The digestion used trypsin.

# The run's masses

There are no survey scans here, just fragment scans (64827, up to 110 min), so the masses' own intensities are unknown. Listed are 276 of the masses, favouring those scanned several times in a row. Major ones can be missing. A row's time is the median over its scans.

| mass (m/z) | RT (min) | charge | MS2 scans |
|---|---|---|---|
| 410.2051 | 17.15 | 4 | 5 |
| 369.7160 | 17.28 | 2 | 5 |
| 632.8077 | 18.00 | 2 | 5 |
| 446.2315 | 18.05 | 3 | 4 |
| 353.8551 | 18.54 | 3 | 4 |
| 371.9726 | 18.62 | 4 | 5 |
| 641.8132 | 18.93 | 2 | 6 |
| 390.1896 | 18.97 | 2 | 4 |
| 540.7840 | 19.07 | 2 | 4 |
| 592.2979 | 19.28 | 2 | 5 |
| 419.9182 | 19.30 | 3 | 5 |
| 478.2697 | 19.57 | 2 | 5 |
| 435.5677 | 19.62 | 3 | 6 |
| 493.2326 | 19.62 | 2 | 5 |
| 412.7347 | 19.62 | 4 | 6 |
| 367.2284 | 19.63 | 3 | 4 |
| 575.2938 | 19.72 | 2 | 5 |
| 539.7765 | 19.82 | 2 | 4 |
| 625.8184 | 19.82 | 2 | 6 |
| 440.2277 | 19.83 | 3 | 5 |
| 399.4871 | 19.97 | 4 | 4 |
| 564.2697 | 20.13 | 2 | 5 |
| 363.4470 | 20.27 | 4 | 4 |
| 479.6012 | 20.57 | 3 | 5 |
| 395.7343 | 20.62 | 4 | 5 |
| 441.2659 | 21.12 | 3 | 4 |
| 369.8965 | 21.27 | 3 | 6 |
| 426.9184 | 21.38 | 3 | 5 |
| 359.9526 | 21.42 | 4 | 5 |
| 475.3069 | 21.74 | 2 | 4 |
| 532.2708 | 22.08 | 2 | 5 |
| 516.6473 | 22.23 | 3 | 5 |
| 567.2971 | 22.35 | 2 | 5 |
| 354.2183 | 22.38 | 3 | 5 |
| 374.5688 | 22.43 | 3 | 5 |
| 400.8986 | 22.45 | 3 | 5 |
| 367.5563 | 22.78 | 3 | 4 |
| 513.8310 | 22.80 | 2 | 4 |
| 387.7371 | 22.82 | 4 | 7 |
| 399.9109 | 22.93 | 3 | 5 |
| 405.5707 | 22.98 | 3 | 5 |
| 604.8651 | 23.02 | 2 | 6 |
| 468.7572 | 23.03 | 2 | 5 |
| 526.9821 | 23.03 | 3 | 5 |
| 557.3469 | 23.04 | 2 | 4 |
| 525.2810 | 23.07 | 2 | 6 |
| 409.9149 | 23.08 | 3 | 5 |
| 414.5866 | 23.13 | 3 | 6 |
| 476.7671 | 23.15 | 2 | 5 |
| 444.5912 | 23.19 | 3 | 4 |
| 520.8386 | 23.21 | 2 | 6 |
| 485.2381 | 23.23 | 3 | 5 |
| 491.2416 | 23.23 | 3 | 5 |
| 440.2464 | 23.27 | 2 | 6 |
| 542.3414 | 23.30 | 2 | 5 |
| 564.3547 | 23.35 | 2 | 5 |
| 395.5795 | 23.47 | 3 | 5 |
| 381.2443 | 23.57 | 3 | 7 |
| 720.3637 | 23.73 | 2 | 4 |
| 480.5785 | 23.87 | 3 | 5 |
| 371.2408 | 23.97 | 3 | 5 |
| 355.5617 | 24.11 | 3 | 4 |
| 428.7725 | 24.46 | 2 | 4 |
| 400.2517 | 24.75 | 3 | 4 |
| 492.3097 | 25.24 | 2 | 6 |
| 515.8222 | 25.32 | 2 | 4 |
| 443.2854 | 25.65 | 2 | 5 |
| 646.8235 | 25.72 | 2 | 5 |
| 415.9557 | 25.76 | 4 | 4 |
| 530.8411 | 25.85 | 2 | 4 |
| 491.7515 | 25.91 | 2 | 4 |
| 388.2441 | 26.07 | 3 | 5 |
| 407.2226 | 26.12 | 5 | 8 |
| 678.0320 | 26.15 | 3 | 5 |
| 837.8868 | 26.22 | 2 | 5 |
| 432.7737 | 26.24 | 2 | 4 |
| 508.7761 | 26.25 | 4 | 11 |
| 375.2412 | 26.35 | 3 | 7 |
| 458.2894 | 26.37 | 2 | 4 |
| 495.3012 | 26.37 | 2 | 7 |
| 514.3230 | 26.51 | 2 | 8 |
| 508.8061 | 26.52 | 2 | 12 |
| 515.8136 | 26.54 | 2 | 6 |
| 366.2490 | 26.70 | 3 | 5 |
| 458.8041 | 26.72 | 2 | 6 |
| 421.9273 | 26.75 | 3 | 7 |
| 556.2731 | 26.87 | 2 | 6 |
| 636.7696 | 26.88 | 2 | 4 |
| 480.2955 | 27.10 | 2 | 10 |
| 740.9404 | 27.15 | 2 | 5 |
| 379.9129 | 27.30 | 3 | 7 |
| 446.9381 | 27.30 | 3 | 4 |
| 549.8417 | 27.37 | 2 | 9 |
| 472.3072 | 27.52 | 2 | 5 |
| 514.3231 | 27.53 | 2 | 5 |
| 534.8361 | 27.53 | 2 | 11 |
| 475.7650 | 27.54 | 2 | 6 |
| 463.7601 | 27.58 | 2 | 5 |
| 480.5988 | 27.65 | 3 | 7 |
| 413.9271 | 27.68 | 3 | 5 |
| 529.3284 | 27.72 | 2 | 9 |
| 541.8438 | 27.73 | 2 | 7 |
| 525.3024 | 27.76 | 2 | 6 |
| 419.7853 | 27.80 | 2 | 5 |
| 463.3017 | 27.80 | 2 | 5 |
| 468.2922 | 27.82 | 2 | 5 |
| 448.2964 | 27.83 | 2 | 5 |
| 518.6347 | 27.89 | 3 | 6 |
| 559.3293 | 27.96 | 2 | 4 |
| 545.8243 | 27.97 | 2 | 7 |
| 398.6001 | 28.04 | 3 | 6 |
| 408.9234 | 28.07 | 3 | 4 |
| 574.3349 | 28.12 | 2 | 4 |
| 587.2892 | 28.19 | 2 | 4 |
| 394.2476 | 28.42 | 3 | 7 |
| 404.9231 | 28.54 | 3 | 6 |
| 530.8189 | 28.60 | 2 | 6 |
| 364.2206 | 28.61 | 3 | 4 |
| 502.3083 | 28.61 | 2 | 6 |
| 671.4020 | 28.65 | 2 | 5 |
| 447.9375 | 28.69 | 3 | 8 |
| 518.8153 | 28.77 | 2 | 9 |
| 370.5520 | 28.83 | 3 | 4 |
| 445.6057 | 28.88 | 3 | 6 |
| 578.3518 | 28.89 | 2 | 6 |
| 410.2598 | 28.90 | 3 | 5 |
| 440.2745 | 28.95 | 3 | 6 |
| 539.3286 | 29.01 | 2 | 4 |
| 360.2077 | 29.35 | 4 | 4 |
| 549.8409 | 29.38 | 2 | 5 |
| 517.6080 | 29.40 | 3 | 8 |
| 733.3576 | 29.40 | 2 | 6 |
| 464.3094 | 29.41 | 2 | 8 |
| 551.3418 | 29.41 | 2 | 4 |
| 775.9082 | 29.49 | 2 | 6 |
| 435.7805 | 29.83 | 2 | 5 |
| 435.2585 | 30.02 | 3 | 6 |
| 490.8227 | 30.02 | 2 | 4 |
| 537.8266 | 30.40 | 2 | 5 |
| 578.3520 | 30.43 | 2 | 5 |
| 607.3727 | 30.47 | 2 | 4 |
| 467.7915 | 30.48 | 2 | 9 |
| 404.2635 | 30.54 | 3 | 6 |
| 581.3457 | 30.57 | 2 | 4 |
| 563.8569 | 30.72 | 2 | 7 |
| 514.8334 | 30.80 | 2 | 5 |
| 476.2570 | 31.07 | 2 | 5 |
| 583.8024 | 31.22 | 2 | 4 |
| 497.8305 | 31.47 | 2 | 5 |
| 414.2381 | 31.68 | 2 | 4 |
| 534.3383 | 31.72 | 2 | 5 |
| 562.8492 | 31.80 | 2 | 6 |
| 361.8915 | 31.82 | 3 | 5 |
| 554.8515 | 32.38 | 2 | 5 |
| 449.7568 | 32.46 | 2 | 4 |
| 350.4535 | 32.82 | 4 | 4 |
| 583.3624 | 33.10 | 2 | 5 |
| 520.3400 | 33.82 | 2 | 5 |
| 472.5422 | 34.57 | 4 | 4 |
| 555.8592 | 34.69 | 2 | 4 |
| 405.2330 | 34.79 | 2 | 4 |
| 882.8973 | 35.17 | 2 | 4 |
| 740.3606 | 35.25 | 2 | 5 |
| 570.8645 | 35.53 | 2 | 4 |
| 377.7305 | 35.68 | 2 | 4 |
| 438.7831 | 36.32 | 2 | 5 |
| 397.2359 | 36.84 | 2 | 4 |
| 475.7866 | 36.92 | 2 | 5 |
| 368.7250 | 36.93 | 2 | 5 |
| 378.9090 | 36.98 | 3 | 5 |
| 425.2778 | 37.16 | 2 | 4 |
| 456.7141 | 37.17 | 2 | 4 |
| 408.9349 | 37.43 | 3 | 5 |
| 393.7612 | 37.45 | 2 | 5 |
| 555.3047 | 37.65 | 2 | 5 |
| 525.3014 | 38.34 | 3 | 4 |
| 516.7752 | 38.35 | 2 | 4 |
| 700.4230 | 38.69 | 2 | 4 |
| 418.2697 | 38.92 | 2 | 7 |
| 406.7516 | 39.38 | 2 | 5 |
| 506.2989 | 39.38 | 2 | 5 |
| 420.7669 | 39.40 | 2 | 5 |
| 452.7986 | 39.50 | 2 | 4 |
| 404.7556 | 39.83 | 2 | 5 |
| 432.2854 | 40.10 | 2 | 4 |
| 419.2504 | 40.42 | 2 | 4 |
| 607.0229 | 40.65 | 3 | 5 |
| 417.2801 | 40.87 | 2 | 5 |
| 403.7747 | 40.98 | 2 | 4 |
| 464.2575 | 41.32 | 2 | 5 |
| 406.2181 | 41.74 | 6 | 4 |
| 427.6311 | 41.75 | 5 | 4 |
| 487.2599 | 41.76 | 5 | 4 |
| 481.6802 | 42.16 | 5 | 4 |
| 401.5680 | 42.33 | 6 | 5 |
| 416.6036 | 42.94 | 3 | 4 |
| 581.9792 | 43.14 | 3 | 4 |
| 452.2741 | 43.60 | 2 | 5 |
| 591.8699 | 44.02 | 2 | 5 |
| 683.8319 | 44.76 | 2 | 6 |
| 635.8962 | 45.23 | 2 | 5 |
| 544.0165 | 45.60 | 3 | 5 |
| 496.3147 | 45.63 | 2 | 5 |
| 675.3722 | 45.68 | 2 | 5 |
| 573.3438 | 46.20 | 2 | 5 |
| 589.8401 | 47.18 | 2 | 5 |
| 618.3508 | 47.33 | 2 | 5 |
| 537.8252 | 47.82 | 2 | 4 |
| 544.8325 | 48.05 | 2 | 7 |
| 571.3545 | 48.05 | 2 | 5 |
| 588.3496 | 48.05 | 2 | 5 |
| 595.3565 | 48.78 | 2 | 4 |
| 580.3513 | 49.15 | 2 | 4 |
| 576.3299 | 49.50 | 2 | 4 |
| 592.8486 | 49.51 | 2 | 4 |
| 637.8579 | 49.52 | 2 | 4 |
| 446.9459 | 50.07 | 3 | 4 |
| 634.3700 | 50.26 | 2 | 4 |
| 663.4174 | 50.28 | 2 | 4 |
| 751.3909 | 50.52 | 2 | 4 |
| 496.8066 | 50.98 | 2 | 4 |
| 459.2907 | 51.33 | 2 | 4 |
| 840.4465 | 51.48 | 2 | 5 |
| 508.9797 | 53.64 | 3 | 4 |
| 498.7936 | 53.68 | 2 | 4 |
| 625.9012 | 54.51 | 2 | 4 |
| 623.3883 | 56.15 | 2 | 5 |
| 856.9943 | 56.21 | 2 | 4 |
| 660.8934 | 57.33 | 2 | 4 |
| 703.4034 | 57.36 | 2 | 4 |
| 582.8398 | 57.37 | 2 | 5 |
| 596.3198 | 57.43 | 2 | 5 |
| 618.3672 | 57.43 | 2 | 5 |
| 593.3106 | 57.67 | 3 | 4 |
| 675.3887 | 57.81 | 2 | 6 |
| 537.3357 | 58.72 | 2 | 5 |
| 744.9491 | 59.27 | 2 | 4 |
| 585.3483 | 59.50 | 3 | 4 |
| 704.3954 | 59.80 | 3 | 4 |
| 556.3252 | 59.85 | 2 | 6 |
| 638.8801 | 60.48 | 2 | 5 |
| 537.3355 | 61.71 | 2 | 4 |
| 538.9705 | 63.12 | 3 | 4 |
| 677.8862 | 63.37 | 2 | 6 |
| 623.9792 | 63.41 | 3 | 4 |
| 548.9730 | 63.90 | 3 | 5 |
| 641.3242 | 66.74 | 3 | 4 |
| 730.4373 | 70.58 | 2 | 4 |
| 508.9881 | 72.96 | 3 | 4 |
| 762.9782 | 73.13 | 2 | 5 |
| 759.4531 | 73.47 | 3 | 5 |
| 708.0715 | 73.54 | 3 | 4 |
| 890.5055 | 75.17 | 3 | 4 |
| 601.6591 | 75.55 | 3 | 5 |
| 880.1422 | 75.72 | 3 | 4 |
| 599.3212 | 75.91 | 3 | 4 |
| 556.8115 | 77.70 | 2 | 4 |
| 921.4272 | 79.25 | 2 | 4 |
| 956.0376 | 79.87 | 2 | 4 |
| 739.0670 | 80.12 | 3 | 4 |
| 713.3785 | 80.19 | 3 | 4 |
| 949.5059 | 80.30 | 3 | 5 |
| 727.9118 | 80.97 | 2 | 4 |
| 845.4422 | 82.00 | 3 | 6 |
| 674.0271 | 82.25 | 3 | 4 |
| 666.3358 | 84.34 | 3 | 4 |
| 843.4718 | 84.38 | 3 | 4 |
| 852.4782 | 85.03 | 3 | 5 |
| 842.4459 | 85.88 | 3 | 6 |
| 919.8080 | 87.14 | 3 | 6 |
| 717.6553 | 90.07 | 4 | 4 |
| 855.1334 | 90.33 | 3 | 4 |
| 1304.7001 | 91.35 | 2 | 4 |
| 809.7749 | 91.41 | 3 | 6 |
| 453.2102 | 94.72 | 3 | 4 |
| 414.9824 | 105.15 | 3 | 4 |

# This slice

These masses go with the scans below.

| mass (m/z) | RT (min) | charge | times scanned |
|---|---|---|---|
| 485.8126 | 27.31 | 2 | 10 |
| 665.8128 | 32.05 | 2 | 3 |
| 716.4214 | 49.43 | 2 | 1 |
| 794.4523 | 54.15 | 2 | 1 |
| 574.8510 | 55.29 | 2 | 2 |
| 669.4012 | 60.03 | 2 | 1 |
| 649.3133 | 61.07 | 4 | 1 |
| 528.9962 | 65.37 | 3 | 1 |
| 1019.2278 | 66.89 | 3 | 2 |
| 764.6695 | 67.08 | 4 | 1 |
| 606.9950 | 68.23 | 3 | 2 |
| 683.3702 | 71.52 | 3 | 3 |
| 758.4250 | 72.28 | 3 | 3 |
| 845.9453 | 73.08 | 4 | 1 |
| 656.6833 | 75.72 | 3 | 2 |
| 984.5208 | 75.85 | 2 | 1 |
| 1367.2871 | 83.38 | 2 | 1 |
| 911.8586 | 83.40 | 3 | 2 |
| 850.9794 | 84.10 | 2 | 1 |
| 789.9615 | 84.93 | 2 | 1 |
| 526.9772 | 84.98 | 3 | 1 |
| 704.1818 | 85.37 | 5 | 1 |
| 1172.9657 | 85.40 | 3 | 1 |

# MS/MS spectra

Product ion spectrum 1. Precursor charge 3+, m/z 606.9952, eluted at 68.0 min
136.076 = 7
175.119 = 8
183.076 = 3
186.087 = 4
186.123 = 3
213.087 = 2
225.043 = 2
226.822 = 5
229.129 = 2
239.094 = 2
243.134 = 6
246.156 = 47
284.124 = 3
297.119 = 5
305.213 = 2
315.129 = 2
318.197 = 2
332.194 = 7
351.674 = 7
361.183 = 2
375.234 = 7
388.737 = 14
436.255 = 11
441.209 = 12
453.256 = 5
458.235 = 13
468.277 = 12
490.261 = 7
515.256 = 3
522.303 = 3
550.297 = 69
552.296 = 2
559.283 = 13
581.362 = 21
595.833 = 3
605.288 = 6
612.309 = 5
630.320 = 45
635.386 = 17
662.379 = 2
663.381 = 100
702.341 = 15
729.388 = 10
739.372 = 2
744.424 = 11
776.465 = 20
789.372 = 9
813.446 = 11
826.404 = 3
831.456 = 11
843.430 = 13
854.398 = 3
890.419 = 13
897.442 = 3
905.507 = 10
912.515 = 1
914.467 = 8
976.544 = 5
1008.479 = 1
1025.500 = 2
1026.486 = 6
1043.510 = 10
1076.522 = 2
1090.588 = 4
Rank 1: (+304.21)-MNIIEANVATPDAR, probability 0.99
Ions assigned: 175.12 -> y1 | 186.09 -> internal AN | 213.09 -> internal PD | 229.13 -> y2-NH3 | 243.13 -> internal IE | 246.16 -> y2 | 284.12 -> internal PDA | 297.12 -> internal EAN-H2O | 305.21 -> tag ion | 315.13 -> internal EAN | 361.18 -> y3 | 436.26 -> b1 | 441.21 -> y4-NH3 | 458.24 -> y4 | 522.30 -> a2 | 550.30 -> b2 | 559.28 -> y5 | 612.31 -> y6-H2O | 630.32 -> y6 | 635.39 -> a3 | 663.38 -> b3 | 729.39 -> y7 | 776.47 -> b4 | 826.40 -> y8-NH3 | 843.43 -> y8 | 897.44 -> y9-NH3 | 905.51 -> b5 | 914.47 -> y9 | 976.54 -> b6 | 1025.50 -> y10-H2O | 1026.49 -> y10-NH3 | 1043.51 -> y10 | 1090.59 -> b7
Another precursor seems to contribute: (+304.21)-YLYSVTSPDDSLR, charge 3, m/z 607.32; its peaks: 375.23 -> y3 | 490.26 -> y4 | 581.36 -> b2 | 605.29 -> y5 | 702.34 -> y6 | 744.42 -> b3 | 789.37 -> y7 | 831.46 -> b4 | 890.42 -> y8 | 1076.52 -> y10

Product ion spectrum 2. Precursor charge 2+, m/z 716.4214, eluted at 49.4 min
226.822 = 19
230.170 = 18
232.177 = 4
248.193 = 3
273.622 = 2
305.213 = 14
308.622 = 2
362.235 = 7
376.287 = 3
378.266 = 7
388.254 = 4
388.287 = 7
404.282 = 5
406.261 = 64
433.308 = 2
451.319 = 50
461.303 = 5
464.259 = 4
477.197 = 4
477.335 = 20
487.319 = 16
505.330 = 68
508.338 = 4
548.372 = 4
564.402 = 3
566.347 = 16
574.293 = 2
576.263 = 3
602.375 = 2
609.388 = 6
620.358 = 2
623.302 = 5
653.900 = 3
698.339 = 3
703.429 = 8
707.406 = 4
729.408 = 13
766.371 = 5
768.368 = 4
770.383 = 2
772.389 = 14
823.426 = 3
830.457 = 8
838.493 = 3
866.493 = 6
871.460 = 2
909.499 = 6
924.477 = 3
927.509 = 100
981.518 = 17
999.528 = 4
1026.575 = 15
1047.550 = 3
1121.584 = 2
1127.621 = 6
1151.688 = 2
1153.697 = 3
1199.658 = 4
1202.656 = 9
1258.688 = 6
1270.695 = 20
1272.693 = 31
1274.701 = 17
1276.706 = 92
Rank 1: (+304.21)-TVPTYDK(+304.21), probability 0.99
Ions assigned: 305.21 -> tag ion | 378.27 -> a1 | 406.26 -> b1 | 433.31 -> y1-H2O | 451.32 -> y1 | 464.26 -> y5++ | 477.20 -> internal PTYD | 477.34 -> a2 | 487.32 -> b2-H2O | 505.33 -> b2 | 566.35 -> y2 | 703.43 -> b4 | 729.41 -> y3 | 830.46 -> y4 | 838.49 -> a5 | 866.49 -> b5 | 909.50 -> y5-H2O | 927.51 -> y5 | 981.52 -> b6 | 1026.58 -> y6

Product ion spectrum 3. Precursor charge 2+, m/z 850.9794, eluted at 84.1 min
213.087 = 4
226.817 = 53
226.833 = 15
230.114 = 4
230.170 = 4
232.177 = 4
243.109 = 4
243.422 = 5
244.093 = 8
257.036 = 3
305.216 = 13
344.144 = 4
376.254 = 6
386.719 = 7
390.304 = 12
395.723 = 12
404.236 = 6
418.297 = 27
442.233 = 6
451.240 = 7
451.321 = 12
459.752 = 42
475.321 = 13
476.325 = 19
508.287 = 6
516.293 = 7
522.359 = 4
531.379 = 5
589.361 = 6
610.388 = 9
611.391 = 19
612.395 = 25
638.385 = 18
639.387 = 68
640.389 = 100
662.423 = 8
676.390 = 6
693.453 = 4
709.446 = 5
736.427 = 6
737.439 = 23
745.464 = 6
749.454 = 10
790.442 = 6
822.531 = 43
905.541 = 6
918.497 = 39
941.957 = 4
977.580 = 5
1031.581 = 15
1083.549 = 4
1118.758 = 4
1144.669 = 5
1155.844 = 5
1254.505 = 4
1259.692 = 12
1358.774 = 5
Rank 1: (+304.21)-INGSNQILDVINP, probability 0.98
Ions assigned: 213.09 -> y2-NH3 | 230.11 -> y2 | 305.22 -> tag ion | 390.30 -> a1 | 418.30 -> b1 | 589.36 -> b3 | 676.39 -> b4 | 790.44 -> b5 | 918.50 -> b6 | 1031.58 -> b7 | 1144.67 -> b8 | 1259.69 -> b9 | 1358.77 -> b10

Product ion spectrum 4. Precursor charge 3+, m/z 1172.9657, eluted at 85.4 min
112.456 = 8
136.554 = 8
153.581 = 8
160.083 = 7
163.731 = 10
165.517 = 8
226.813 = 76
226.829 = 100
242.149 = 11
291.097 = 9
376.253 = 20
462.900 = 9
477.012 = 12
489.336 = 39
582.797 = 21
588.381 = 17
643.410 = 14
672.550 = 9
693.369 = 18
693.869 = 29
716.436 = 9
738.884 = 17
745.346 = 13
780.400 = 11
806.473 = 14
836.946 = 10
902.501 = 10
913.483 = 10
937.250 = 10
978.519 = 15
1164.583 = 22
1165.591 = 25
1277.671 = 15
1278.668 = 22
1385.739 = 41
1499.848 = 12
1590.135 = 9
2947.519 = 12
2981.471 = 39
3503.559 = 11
Rank 1: (+304.21)-ALPGYGDGEIQATISGLALPGETVADQHK(+304.21), probability 0.90
Ions assigned: 242.15 -> internal GLA | 376.25 -> b1 | 489.34 -> b2 | 588.38 -> y2 | 643.41 -> b4 | 693.37 -> y10++ | 693.87 -> y10++ M+1 | 716.44 -> y3 | 806.47 -> b5 | 902.50 -> y5 | 978.52 -> b7 | 1164.58 -> b9 | 1165.59 -> b9 M+1 | 1277.67 -> b10 | 1278.67 -> b10 M+1 | 1385.74 -> y10

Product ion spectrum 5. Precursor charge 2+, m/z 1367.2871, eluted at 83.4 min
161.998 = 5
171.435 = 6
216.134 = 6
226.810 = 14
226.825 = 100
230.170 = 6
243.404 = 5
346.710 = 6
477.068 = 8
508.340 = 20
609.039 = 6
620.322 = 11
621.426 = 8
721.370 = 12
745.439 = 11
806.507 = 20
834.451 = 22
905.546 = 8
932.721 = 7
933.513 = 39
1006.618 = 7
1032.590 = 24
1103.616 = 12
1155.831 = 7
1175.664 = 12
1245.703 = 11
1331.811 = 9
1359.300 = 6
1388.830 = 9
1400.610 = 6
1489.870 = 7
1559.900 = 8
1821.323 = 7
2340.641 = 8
Rank 1: (+304.21)-EGETLVVAAATGPVGATVGQIGK(+304.21), probability 0.99
Ions assigned: 508.34 -> y2 | 620.32 -> b3 | 621.43 -> y3 | 721.37 -> b4 | 806.51 -> y5 | 834.45 -> b5 | 933.51 -> b6 | 1006.62 -> y7 | 1032.59 -> b7 | 1103.62 -> b8 | 1245.70 -> b10 | 1559.90 -> y14

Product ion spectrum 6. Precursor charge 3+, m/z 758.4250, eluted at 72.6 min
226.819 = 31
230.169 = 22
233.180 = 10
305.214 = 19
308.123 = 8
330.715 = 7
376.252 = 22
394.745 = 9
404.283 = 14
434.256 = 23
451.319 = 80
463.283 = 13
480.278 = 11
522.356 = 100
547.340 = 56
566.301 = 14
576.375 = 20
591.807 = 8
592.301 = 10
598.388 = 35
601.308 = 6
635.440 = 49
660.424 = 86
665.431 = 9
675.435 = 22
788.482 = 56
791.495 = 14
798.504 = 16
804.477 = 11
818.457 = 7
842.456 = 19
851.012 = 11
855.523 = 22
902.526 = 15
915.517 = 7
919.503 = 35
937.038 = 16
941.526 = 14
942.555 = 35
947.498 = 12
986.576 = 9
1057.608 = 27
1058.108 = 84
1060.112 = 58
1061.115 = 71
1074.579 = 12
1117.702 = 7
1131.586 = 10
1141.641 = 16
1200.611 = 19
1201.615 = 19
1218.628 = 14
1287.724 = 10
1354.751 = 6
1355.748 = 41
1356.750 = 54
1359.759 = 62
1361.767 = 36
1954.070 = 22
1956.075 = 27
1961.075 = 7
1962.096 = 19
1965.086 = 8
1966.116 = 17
Rank 1: (+304.21)-EIIQNGN(+0.98)GSISGYLAK(+304.21), probability 0.99
Ions assigned: 305.21 -> tag ion | 308.12 -> internal SGY | 434.26 -> b1 | 451.32 -> y1 | 522.36 -> y2 | 547.34 -> b2 | 635.44 -> y3 | 660.42 -> b3 | 788.48 -> b4 | 798.50 -> y4 | 855.52 -> y5 | 902.53 -> b5 | 942.56 -> y6 | 1074.58 -> b7 | 1131.59 -> b8 | 1200.61 -> b9-H2O | 1201.62 -> b9-H2O M+1 | 1218.63 -> b9

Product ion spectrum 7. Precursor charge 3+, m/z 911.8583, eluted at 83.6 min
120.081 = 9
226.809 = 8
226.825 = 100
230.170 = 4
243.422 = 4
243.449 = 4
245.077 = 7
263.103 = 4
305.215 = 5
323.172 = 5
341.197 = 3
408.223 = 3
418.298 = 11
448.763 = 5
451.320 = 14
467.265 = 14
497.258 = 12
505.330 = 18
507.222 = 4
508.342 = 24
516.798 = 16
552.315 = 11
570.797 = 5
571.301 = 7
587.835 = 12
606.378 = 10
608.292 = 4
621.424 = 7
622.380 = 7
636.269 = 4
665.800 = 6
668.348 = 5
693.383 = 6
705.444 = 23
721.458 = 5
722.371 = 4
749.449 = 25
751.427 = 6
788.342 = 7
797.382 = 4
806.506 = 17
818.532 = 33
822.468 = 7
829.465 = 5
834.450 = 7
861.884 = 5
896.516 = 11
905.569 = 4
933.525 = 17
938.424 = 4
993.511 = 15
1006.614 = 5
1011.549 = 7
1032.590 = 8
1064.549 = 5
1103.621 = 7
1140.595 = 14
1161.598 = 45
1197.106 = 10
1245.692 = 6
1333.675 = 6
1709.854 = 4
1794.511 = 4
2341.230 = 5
Same neutral mass as scan 5, in a different charge state and at about the same time. Recurring here: that scan's b6, b7, b8, b10, y2, y3, y5 and y7.
Rank 1: (+304.21)-EGETLVVAAATGPVGATVGQIGK(+304.21), probability 0.99
Ions assigned: 305.22 -> tag ion | 451.32 -> y1 | 508.34 -> y2 | 621.42 -> y3 | 806.51 -> y5 | 834.45 -> b5 | 905.57 -> y6 | 933.53 -> b6 | 1006.61 -> y7 | 1032.59 -> b7 | 1103.62 -> b8 | 1245.69 -> b10

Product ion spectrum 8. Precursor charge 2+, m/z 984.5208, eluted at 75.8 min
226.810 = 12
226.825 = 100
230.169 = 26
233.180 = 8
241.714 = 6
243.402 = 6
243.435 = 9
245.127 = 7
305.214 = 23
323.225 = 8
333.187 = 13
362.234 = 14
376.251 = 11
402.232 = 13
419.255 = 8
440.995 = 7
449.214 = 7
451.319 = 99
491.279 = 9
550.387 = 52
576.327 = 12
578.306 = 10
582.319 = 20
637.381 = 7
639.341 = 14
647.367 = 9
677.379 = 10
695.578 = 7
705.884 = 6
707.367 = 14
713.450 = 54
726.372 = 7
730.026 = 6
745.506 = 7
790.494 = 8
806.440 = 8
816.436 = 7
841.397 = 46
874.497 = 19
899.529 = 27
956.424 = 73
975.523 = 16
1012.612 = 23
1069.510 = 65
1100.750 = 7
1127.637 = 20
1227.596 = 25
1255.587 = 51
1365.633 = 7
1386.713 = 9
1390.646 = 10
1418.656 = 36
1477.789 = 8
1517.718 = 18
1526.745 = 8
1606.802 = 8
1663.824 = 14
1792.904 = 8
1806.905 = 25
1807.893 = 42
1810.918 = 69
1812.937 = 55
Rank 1: (+304.21)-GGYGSDDLWYVK(+304.21), probability 0.99
Ions assigned: 305.21 -> tag ion | 362.23 -> b1 | 419.26 -> b2 | 449.21 -> internal WYV | 451.32 -> y1 | 550.39 -> y2 | 582.32 -> b3 | 639.34 -> b4 | 713.45 -> y3 | 726.37 -> b5 | 841.40 -> b6 | 899.53 -> y4 | 956.42 -> b7 | 1012.61 -> y5 | 1069.51 -> b8 | 1127.64 -> y6 | 1227.60 -> a9 | 1255.59 -> b9 | 1386.71 -> y9 | 1390.65 -> a10 | 1418.66 -> b10 | 1517.72 -> b11 | 1606.80 -> y11

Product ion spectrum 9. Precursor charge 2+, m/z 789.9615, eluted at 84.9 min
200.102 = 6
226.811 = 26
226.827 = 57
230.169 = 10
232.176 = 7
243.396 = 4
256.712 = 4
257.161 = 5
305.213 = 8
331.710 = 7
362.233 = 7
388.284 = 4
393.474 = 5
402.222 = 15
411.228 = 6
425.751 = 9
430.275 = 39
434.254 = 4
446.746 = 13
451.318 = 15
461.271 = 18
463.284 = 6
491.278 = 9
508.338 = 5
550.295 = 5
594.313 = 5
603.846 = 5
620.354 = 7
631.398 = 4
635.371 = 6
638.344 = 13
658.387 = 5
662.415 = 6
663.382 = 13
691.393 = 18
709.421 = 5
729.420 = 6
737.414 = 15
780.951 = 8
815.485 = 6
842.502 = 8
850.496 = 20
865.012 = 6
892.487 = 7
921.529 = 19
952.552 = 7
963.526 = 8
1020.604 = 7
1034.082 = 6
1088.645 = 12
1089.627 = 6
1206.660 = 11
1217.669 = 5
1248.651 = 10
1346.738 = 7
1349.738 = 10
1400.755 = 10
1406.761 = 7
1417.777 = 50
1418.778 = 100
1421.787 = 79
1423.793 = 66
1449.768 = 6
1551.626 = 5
Rank 1: (+304.21)-GEFVLAVEGVVR, probability 0.99
Ions assigned: 257.16 -> y2-NH3 | 305.21 -> tag ion | 362.23 -> b1 | 430.28 -> y4 | 463.28 -> a2 | 491.28 -> b2 | 638.34 -> b3 | 658.39 -> y6 | 709.42 -> a4 | 729.42 -> y7 | 737.41 -> b4 | 780.95 -> prec-H2O++ | 842.50 -> y8 | 850.50 -> b5 | 921.53 -> b6 | 1020.60 -> b7 | 1088.65 -> y10 | 1206.66 -> b9 | 1217.67 -> y11

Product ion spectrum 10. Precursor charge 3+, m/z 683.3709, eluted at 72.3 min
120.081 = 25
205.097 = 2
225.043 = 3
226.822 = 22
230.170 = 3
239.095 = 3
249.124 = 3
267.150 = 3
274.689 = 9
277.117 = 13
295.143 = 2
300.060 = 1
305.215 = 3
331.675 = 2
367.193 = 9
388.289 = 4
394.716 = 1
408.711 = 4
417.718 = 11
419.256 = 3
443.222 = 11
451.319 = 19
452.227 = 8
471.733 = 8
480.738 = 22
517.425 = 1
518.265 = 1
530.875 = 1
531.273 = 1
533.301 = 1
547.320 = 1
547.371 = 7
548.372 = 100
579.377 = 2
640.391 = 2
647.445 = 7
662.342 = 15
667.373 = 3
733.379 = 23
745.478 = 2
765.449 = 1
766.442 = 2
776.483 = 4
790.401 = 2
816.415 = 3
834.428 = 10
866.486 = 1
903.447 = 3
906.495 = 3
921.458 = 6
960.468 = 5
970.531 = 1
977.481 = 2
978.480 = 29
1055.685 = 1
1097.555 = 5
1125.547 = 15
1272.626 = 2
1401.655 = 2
Rank 1: (+304.21)-NGGEATSGFFEVPK(+304.21), probability 0.99
Ions assigned: 120.08 -> Imm-F | 205.10 -> internal GF | 249.12 -> internal FE-CO | 267.15 -> internal FF-CO | 274.69 -> y2++ | 277.12 -> internal FE | 295.14 -> internal FF | 305.22 -> tag ion | 419.26 -> b1 | 451.32 -> y1 | 533.30 -> b3 | 548.37 -> y2 | 647.45 -> y3 | 662.34 -> b4 | 733.38 -> b5 | 776.48 -> y4 | 816.42 -> b6-H2O | 834.43 -> b6 | 903.45 -> b7-H2O | 921.46 -> b7 | 960.47 -> b8-H2O | 978.48 -> b8 | 1097.56 -> a9 | 1125.55 -> b9 | 1272.63 -> b10 | 1401.66 -> b11

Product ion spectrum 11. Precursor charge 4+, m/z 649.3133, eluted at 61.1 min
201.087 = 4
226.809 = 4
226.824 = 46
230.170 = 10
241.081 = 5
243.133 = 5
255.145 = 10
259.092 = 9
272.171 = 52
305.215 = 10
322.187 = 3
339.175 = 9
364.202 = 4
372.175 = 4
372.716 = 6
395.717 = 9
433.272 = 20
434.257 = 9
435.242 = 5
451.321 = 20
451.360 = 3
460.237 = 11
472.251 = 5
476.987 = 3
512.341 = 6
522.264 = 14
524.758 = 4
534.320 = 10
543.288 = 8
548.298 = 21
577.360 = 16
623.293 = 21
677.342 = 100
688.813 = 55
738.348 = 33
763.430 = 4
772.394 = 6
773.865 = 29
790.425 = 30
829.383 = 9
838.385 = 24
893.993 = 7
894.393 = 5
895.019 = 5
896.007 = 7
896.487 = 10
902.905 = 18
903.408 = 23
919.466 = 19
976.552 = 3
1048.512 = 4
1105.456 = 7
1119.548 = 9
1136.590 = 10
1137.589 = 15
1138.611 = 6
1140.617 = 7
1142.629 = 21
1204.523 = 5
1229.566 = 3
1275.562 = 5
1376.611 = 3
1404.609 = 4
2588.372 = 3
Rank 1: (+304.21)-ENELEEAVMSDRDTGAAAEPR, probability 0.99
Ions assigned: 201.09 -> internal EA | 241.08 -> internal EE-H2O | 243.13 -> internal EL | 255.15 -> y2-NH3 | 259.09 -> internal EE | 272.17 -> y2 | 305.22 -> tag ion | 372.18 -> internal ELE | 434.26 -> b1 | 472.25 -> y4 | 522.26 -> y10++ | 543.29 -> y5 | 548.30 -> b2 | 623.29 -> y12++ | 677.34 -> b3 | 688.81 -> y13++ | 738.35 -> y14++ | 772.39 -> y8 | 773.87 -> y15++ | 790.43 -> b4 | 829.38 -> y16-H2O++ | 838.39 -> y16++ | 894.39 -> y17-NH3++ | 902.91 -> y17++ | 903.41 -> b13-NH3++ | 919.47 -> b5 | 1048.51 -> b6 | 1119.55 -> b7 | 1376.61 -> y13

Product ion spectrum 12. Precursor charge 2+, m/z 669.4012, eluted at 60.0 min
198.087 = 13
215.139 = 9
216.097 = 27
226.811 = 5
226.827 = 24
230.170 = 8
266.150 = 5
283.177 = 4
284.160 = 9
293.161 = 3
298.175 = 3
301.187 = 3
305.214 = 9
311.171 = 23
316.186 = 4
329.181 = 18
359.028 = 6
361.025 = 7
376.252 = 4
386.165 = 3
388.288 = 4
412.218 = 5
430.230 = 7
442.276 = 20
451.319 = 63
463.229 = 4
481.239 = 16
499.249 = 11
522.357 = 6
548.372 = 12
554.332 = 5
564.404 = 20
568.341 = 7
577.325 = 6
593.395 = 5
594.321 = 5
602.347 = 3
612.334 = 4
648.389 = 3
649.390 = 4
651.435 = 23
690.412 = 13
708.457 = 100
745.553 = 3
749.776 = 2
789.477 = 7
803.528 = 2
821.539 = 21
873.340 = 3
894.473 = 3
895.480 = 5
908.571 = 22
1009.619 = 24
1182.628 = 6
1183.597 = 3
Rank 1: NTITSIGSLK(+304.21), probability 0.99
Ions assigned: 198.09 -> b2-H2O | 215.14 -> internal TI | 216.10 -> b2 | 298.18 -> internal TIT-H2O | 301.19 -> a3 | 305.21 -> tag ion | 311.17 -> b3-H2O | 316.19 -> internal TIT | 329.18 -> b3 | 412.22 -> b4-H2O | 430.23 -> b4 | 451.32 -> y1 | 499.25 -> b5-H2O | 564.40 -> y2 | 612.33 -> b6-H2O | 651.44 -> y3 | 708.46 -> y4 | 803.53 -> y5-H2O | 821.54 -> y5 | 908.57 -> y6 | 1009.62 -> y7

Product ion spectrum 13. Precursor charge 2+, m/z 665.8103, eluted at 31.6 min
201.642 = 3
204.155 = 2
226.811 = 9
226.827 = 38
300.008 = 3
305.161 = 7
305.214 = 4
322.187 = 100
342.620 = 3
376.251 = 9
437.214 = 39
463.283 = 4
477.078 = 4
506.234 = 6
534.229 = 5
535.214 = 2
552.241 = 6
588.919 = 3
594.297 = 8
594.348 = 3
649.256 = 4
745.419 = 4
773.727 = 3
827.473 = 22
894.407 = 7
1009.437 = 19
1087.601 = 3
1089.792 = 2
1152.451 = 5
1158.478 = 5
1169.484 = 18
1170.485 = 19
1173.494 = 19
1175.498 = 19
Rank 1: (+304.21)-ASSDNN(+0.98)DFR, probability 0.98
Ions assigned: 305.16 -> y2-NH3 | 305.21 -> tag ion | 322.19 -> y2 | 376.25 -> b1 | 437.21 -> y3 | 463.28 -> b2 | 534.23 -> y4-H2O | 535.21 -> y4-NH3 | 552.24 -> y4 | 649.26 -> y5-NH3 | 894.41 -> b6 | 1009.44 -> b7

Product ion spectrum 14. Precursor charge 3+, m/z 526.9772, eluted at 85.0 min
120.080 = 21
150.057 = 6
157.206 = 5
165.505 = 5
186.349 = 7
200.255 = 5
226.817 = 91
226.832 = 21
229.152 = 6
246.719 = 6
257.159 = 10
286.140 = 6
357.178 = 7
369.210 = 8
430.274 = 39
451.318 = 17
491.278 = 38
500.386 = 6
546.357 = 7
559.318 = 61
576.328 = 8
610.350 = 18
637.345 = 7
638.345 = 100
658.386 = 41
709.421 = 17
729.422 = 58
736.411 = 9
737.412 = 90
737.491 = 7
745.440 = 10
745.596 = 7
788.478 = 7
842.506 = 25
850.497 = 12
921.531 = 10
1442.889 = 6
The same neutral mass as scan 9, at another charge and at about the same time. Shared peaks include scan 9's b3, b4, b5, b6, y4, y6, y7 and y8.
Rank 1: (+304.21)-GEFVLAVEGVVR, probability 0.99
Ions assigned: 120.08 -> Imm-F | 257.16 -> y2-NH3 | 286.14 -> internal VEG | 357.18 -> internal AVEG | 430.27 -> y4 | 491.28 -> b2 | 559.32 -> y5 | 610.35 -> a3 | 638.35 -> b3 | 658.39 -> y6 | 709.42 -> a4 | 729.42 -> y7 | 737.41 -> b4 | 842.51 -> y8 | 850.50 -> b5 | 921.53 -> b6

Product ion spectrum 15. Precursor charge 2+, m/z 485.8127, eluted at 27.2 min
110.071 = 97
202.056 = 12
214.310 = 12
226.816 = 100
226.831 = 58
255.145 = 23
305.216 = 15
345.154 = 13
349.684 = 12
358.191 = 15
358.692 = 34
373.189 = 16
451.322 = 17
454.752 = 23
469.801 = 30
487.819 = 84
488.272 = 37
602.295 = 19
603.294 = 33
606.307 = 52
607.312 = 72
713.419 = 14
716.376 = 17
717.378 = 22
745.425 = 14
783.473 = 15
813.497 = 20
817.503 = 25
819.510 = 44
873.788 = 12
Rank 1: not identified

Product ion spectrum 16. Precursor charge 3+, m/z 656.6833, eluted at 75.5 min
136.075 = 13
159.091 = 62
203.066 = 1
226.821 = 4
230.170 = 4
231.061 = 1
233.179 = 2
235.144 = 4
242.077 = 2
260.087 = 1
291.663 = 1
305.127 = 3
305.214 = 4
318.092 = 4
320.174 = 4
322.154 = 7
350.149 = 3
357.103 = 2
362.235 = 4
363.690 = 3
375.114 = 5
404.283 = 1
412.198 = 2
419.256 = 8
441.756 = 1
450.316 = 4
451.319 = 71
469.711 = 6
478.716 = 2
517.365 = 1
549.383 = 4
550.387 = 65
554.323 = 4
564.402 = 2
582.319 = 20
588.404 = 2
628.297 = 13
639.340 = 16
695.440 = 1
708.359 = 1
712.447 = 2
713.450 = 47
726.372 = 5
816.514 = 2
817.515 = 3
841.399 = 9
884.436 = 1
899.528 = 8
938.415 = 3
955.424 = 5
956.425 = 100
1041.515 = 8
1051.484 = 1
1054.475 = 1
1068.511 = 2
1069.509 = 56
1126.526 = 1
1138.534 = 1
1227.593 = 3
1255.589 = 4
Same neutral mass as scan 8, in a different charge state and at about the same time. The peaks in common include that scan's b6, b7, b8, b9, y1, y2, y3 and y4.
Rank 1: (+304.21)-GGYGSDDLWYVK(+304.21), probability 0.99
Ions assigned: 136.08 -> Imm-Y | 159.09 -> Imm-W | 203.07 -> internal SD | 231.06 -> internal DD | 242.08 -> internal GSD-H2O | 260.09 -> internal GSD | 305.21 -> tag ion | 318.09 -> internal SDD | 322.15 -> internal WY-CO | 350.15 -> internal WY | 362.24 -> b1 | 375.11 -> internal GSDD | 419.26 -> b2 | 441.76 -> y4-NH3++ | 451.32 -> y1 | 550.39 -> y2 | 554.32 -> a3 | 582.32 -> b3 | 639.34 -> b4 | 695.44 -> y3-H2O | 708.36 -> b5-H2O | 713.45 -> y3 | 726.37 -> b5 | 841.40 -> b6 | 899.53 -> y4 | 938.42 -> b7-H2O | 956.43 -> b7 | 1041.52 -> a8 | 1069.51 -> b8 | 1227.59 -> a9 | 1255.59 -> b9

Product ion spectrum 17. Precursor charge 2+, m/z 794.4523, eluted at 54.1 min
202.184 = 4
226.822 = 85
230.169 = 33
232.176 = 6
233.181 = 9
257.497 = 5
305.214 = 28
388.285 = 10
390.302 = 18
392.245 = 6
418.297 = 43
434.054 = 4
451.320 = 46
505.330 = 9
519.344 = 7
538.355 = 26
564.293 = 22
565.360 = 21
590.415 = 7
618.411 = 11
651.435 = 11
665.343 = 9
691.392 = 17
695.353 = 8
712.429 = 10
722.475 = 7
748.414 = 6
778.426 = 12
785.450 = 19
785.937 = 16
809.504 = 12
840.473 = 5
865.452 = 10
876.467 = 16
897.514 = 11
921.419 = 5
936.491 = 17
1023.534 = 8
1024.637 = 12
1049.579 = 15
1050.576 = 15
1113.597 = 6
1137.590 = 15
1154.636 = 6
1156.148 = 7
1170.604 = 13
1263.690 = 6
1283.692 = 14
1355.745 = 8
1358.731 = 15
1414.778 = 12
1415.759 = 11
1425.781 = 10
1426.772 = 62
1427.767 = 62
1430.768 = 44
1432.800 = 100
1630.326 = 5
Rank 1: (+304.21)-LSGEGQFNK(+304.21), probability 0.99
Ions assigned: 305.21 -> tag ion | 390.30 -> a1 | 418.30 -> b1 | 451.32 -> y1 | 505.33 -> b2 | 565.36 -> y2 | 691.39 -> b4 | 712.43 -> y3 | 748.41 -> b5 | 785.45 -> prec-H2O++ | 785.94 -> prec-NH3++ | 876.47 -> b6 | 897.51 -> y5 | 1023.53 -> b7 | 1137.59 -> b8 | 1170.60 -> y8

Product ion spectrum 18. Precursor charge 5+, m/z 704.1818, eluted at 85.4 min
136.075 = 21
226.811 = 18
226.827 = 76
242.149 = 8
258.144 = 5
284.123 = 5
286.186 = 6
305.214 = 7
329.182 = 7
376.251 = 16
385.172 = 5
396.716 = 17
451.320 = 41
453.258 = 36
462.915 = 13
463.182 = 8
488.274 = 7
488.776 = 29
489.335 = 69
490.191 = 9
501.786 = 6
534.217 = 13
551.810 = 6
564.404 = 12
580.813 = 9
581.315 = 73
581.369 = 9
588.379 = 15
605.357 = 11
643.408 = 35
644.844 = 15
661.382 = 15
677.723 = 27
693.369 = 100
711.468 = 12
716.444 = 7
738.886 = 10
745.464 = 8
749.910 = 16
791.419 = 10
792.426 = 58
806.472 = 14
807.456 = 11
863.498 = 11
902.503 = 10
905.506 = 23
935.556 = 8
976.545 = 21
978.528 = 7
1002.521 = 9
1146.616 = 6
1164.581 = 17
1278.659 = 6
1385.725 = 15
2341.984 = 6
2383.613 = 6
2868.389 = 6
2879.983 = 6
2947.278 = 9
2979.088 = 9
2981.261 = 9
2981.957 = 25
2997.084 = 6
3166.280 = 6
Same neutral mass as scan 4, at another charge and at about the same time. Recurring here: that scan's b5, b7, b9, y2, y3, y5, y10 and y10++.
Rank 1: (+304.21)-ALPGYGDGEIQATISGLALPGETVADQHK(+304.21), probability 0.99
Ions assigned: 136.08 -> Imm-Y | 242.15 -> internal GLA | 258.14 -> internal ISG | 284.12 -> internal PGE | 305.21 -> tag ion | 329.18 -> internal SGLA | 376.25 -> b1 | 385.17 -> internal PGET | 451.32 -> y1 | 489.34 -> b2 | 490.19 -> internal PGYGD | 551.81 -> y7++ | 588.38 -> y2 | 643.41 -> b4 | 644.84 -> y9++ | 693.37 -> y10++ | 716.44 -> y3 | 749.91 -> y11++ | 806.47 -> b5 | 863.50 -> b6 | 902.50 -> y5 | 978.53 -> b7 | 1164.58 -> b9 | 1385.73 -> y10

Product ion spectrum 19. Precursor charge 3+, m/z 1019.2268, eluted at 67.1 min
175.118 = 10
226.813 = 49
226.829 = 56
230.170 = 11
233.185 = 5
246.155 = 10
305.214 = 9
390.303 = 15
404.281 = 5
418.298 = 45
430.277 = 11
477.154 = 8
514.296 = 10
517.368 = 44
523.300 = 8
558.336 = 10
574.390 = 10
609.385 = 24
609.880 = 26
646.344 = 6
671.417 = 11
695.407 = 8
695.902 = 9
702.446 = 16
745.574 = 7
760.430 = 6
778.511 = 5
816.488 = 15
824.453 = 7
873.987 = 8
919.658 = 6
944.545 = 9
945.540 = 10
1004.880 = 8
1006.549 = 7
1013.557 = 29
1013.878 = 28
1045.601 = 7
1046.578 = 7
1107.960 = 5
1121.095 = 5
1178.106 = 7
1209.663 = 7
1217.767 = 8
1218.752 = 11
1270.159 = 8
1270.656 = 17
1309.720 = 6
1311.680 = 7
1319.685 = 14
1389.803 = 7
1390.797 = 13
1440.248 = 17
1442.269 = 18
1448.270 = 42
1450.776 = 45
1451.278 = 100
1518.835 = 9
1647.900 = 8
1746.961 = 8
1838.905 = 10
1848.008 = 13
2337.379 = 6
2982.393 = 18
Rank 1: (+304.21)-LVGQNQTYTVQ(+0.98)EGDK(+304.21)NLQAIAR, probability 0.55; or (+304.21)-LVGQNQTYTVQEGDK(+304.21)N(+0.98)LQAIAR, probability 0.35
Same sequence; the site is what is uncertain.
Ions assigned for the leading candidate: 175.12 -> y1 | 246.16 -> y2 | 305.21 -> tag ion | 390.30 -> a1 | 418.30 -> b1 | 430.28 -> y4 | 517.37 -> b2 | 558.34 -> y5 | 574.39 -> b3 | 609.39 -> y8++ | 671.42 -> y6 | 695.41 -> y10++ | 695.90 -> y10++ M+1 | 702.45 -> b4 | 816.49 -> b5 | 824.45 -> y12++ | 873.99 -> y13++ | 944.55 -> b6 | 945.54 -> b6 M+1 | 1013.56 -> prec-NH3+++ | 1045.60 -> b7 | 1217.77 -> y8 | 1270.16 -> y20++ | 1270.66 -> y20++ M+1 | 1309.72 -> b9 | 1319.69 -> y21++ | 1389.80 -> y10 | 1518.84 -> y11 | 1647.90 -> y12 | 1746.96 -> y13 | 1838.91 -> b14 | 1848.01 -> y14

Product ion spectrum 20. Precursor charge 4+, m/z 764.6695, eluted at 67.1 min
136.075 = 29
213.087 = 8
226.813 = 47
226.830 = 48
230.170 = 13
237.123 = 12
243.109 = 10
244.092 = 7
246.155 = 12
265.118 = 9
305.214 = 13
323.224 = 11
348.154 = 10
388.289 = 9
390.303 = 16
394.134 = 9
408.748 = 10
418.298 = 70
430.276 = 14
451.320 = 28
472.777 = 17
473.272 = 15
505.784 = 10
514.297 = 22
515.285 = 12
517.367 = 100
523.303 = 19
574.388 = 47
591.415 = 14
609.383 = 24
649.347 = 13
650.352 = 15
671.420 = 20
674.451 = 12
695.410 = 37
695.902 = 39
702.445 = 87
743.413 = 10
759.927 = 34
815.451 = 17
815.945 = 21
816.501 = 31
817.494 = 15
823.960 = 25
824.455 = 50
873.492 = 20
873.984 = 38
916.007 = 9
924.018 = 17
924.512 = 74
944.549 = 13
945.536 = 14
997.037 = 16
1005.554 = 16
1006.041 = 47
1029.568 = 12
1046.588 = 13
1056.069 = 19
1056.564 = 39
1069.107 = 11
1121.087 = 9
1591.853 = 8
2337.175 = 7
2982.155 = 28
Rank 1: (+304.21)-LVGQNQTYTVQ(+0.98)EGDK(+304.21)NLQAIAR, probability 0.75; or (+304.21)-LVGQNQ(+0.98)TYTVQEGDK(+304.21)NLQAIAR, probability 0.10; or (+304.21)-LVGQNQTYTVQEGDK(+304.21)NLQAIAR at M+1, probability 0.05
Ions assigned for the leading candidate: 136.08 -> Imm-Y | 237.12 -> internal TY-CO | 243.11 -> internal QN | 246.16 -> y2 | 265.12 -> internal TY | 305.21 -> tag ion | 390.30 -> a1 | 418.30 -> b1 | 430.28 -> y4 | 517.37 -> b2 | 574.39 -> b3 | 609.38 -> y8++ | 671.42 -> y6 | 674.45 -> a4 | 695.41 -> y10++ | 702.45 -> b4 | 759.93 -> y11++ | 815.45 -> y12-H2O++ | 815.95 -> y12-NH3++ | 824.46 -> y12++ | 873.98 -> y13++ | 924.51 -> y14++ | 944.55 -> b6 | 997.04 -> y15-H2O++ | 1006.04 -> y15++ | 1056.56 -> y16++

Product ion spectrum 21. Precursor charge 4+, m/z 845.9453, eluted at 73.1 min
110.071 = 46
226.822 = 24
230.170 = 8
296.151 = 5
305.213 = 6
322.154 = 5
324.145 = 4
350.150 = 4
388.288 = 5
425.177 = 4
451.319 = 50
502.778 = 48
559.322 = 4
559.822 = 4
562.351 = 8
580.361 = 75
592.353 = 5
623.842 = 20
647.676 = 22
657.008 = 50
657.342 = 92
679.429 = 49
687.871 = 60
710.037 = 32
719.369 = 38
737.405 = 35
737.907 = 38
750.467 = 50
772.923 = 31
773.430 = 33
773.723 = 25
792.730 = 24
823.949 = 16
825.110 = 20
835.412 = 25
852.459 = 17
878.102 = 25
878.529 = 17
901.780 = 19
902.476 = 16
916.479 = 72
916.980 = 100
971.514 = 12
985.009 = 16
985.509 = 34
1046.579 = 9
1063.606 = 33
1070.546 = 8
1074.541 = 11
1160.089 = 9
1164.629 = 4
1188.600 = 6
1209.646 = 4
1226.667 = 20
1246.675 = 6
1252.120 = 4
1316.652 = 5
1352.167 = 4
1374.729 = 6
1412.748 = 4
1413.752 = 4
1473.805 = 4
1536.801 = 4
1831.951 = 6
Rank 1: (+304.21)-MRPSLDIEQVATGEHWYGQQAVEK(+304.21), probability 0.99
Ions assigned: 110.07 -> Imm-H | 296.15 -> internal HW-CO | 305.21 -> tag ion | 322.15 -> internal WY-CO | 324.15 -> internal HW | 350.15 -> internal WY | 425.18 -> internal TGEH | 451.32 -> y1 | 502.78 -> b6++ | 559.32 -> b7++ | 559.82 -> b7++ M+1 | 562.35 -> y2-H2O | 580.36 -> y2 | 592.35 -> b2 | 623.84 -> b8++ | 657.01 -> b15+++ | 657.34 -> b15+++ M+1 | 679.43 -> y3 | 687.87 -> b9++ | 737.41 -> b10++ | 737.91 -> b10++ M+1 | 750.47 -> y4 | 772.92 -> b11++ | 773.43 -> b11++ M+1 | 878.53 -> y5 | 916.48 -> b14++ | 916.98 -> b14++ M+1 | 985.01 -> b15++ | 985.51 -> b15++ M+1 | 1046.58 -> y7-NH3 | 1063.61 -> y7 | 1209.65 -> y8-NH3 | 1226.67 -> y8 | 1246.68 -> b8 | 1252.12 -> b19++ | 1374.73 -> b9 | 1412.75 -> y9 | 1413.75 -> y9 M+1 | 1473.81 -> b10 | 1831.95 -> b14

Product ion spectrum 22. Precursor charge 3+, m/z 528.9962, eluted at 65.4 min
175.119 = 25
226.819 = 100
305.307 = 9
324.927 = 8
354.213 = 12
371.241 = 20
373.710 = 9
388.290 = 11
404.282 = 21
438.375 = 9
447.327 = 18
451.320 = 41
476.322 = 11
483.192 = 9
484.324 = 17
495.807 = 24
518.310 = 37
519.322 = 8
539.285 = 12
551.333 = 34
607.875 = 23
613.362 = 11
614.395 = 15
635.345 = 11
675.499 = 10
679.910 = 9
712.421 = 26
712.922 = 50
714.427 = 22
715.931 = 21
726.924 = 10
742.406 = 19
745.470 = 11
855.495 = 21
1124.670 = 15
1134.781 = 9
Rank 1: (+304.21)-RGLVIEEIPVR, probability 0.99
Ions assigned: 175.12 -> y1 | 354.21 -> y3-NH3 | 371.24 -> y3 | 484.32 -> y4 | 551.33 -> b7++ | 607.88 -> b8++ | 613.36 -> y5 | 614.40 -> b3-NH3 | 742.41 -> y6 | 855.50 -> y7 | 1124.67 -> y10

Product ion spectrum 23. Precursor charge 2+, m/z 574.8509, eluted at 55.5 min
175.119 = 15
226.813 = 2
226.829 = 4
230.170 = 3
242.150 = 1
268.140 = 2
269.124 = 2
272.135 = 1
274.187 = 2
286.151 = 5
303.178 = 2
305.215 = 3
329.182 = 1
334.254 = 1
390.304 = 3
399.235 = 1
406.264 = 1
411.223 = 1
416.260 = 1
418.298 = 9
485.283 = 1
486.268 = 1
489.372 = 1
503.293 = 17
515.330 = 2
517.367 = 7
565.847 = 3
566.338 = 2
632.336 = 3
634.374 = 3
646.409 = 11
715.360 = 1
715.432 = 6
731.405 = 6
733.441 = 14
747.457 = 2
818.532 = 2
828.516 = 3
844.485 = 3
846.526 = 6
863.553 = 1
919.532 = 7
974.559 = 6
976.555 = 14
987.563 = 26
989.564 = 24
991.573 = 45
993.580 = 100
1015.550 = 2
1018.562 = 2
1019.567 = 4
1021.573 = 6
Rank 1: (+304.21)-LVESLQR, probability 0.99
Ions assigned: 175.12 -> y1 | 286.15 -> y2-NH3 | 303.18 -> y2 | 305.22 -> tag ion | 329.18 -> internal SLQ | 390.30 -> a1 | 399.24 -> y3-NH3 | 416.26 -> y3 | 418.30 -> b1 | 485.28 -> y4-H2O | 486.27 -> y4-NH3 | 489.37 -> a2 | 503.29 -> y4 | 517.37 -> b2 | 565.85 -> prec-H2O++ | 566.34 -> prec-NH3++ | 632.34 -> y5 | 646.41 -> b3 | 715.43 -> b4-H2O | 731.41 -> y6 | 733.44 -> b4 | 818.53 -> a5 | 828.52 -> b5-H2O | 846.53 -> b5

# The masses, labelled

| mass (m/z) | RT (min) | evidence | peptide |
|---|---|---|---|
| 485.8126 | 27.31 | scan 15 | unknown |
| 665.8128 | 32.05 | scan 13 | (+304.21)-ASSDNN(+0.98)DFR |
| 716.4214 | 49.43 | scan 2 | (+304.21)-TVPTYDK(+304.21) |
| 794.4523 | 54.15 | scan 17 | (+304.21)-LSGEGQFNK(+304.21) |
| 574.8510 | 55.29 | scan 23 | (+304.21)-LVESLQR |
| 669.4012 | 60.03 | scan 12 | NTITSIGSLK(+304.21) |
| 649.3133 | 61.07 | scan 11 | (+304.21)-ENELEEAVMSDRDTGAAAEPR |
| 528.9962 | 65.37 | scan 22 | (+304.21)-RGLVIEEIPVR |
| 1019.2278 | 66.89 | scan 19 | (+304.21)-LVGQNQTYTVQ(+0.98)EGDK(+304.21)NLQAIAR (site uncertain) |
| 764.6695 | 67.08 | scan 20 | (+304.21)-LVGQNQTYTVQ(+0.98)EGDK(+304.21)NLQAIAR (modification uncertain) |
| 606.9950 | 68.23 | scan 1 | (+304.21)-MNIIEANVATPDAR |
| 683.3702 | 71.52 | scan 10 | (+304.21)-NGGEATSGFFEVPK(+304.21) |
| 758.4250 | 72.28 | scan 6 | (+304.21)-EIIQNGN(+0.98)GSISGYLAK(+304.21) |
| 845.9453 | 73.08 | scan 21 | (+304.21)-MRPSLDIEQVATGEHWYGQQAVEK(+304.21) |
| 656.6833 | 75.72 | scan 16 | (+304.21)-GGYGSDDLWYVK(+304.21) |
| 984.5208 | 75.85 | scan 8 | (+304.21)-GGYGSDDLWYVK(+304.21) |
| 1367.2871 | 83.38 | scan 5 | (+304.21)-EGETLVVAAATGPVGATVGQIGK(+304.21) |
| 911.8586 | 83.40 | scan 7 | (+304.21)-EGETLVVAAATGPVGATVGQIGK(+304.21) |
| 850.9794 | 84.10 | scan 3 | (+304.21)-INGSNQILDVINP |
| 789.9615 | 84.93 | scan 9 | (+304.21)-GEFVLAVEGVVR |
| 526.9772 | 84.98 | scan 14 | (+304.21)-GEFVLAVEGVVR |
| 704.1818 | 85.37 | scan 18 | (+304.21)-ALPGYGDGEIQATISGLALPGETVADQHK(+304.21) |
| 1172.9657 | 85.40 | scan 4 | (+304.21)-ALPGYGDGEIQATISGLALPGETVADQHK(+304.21) |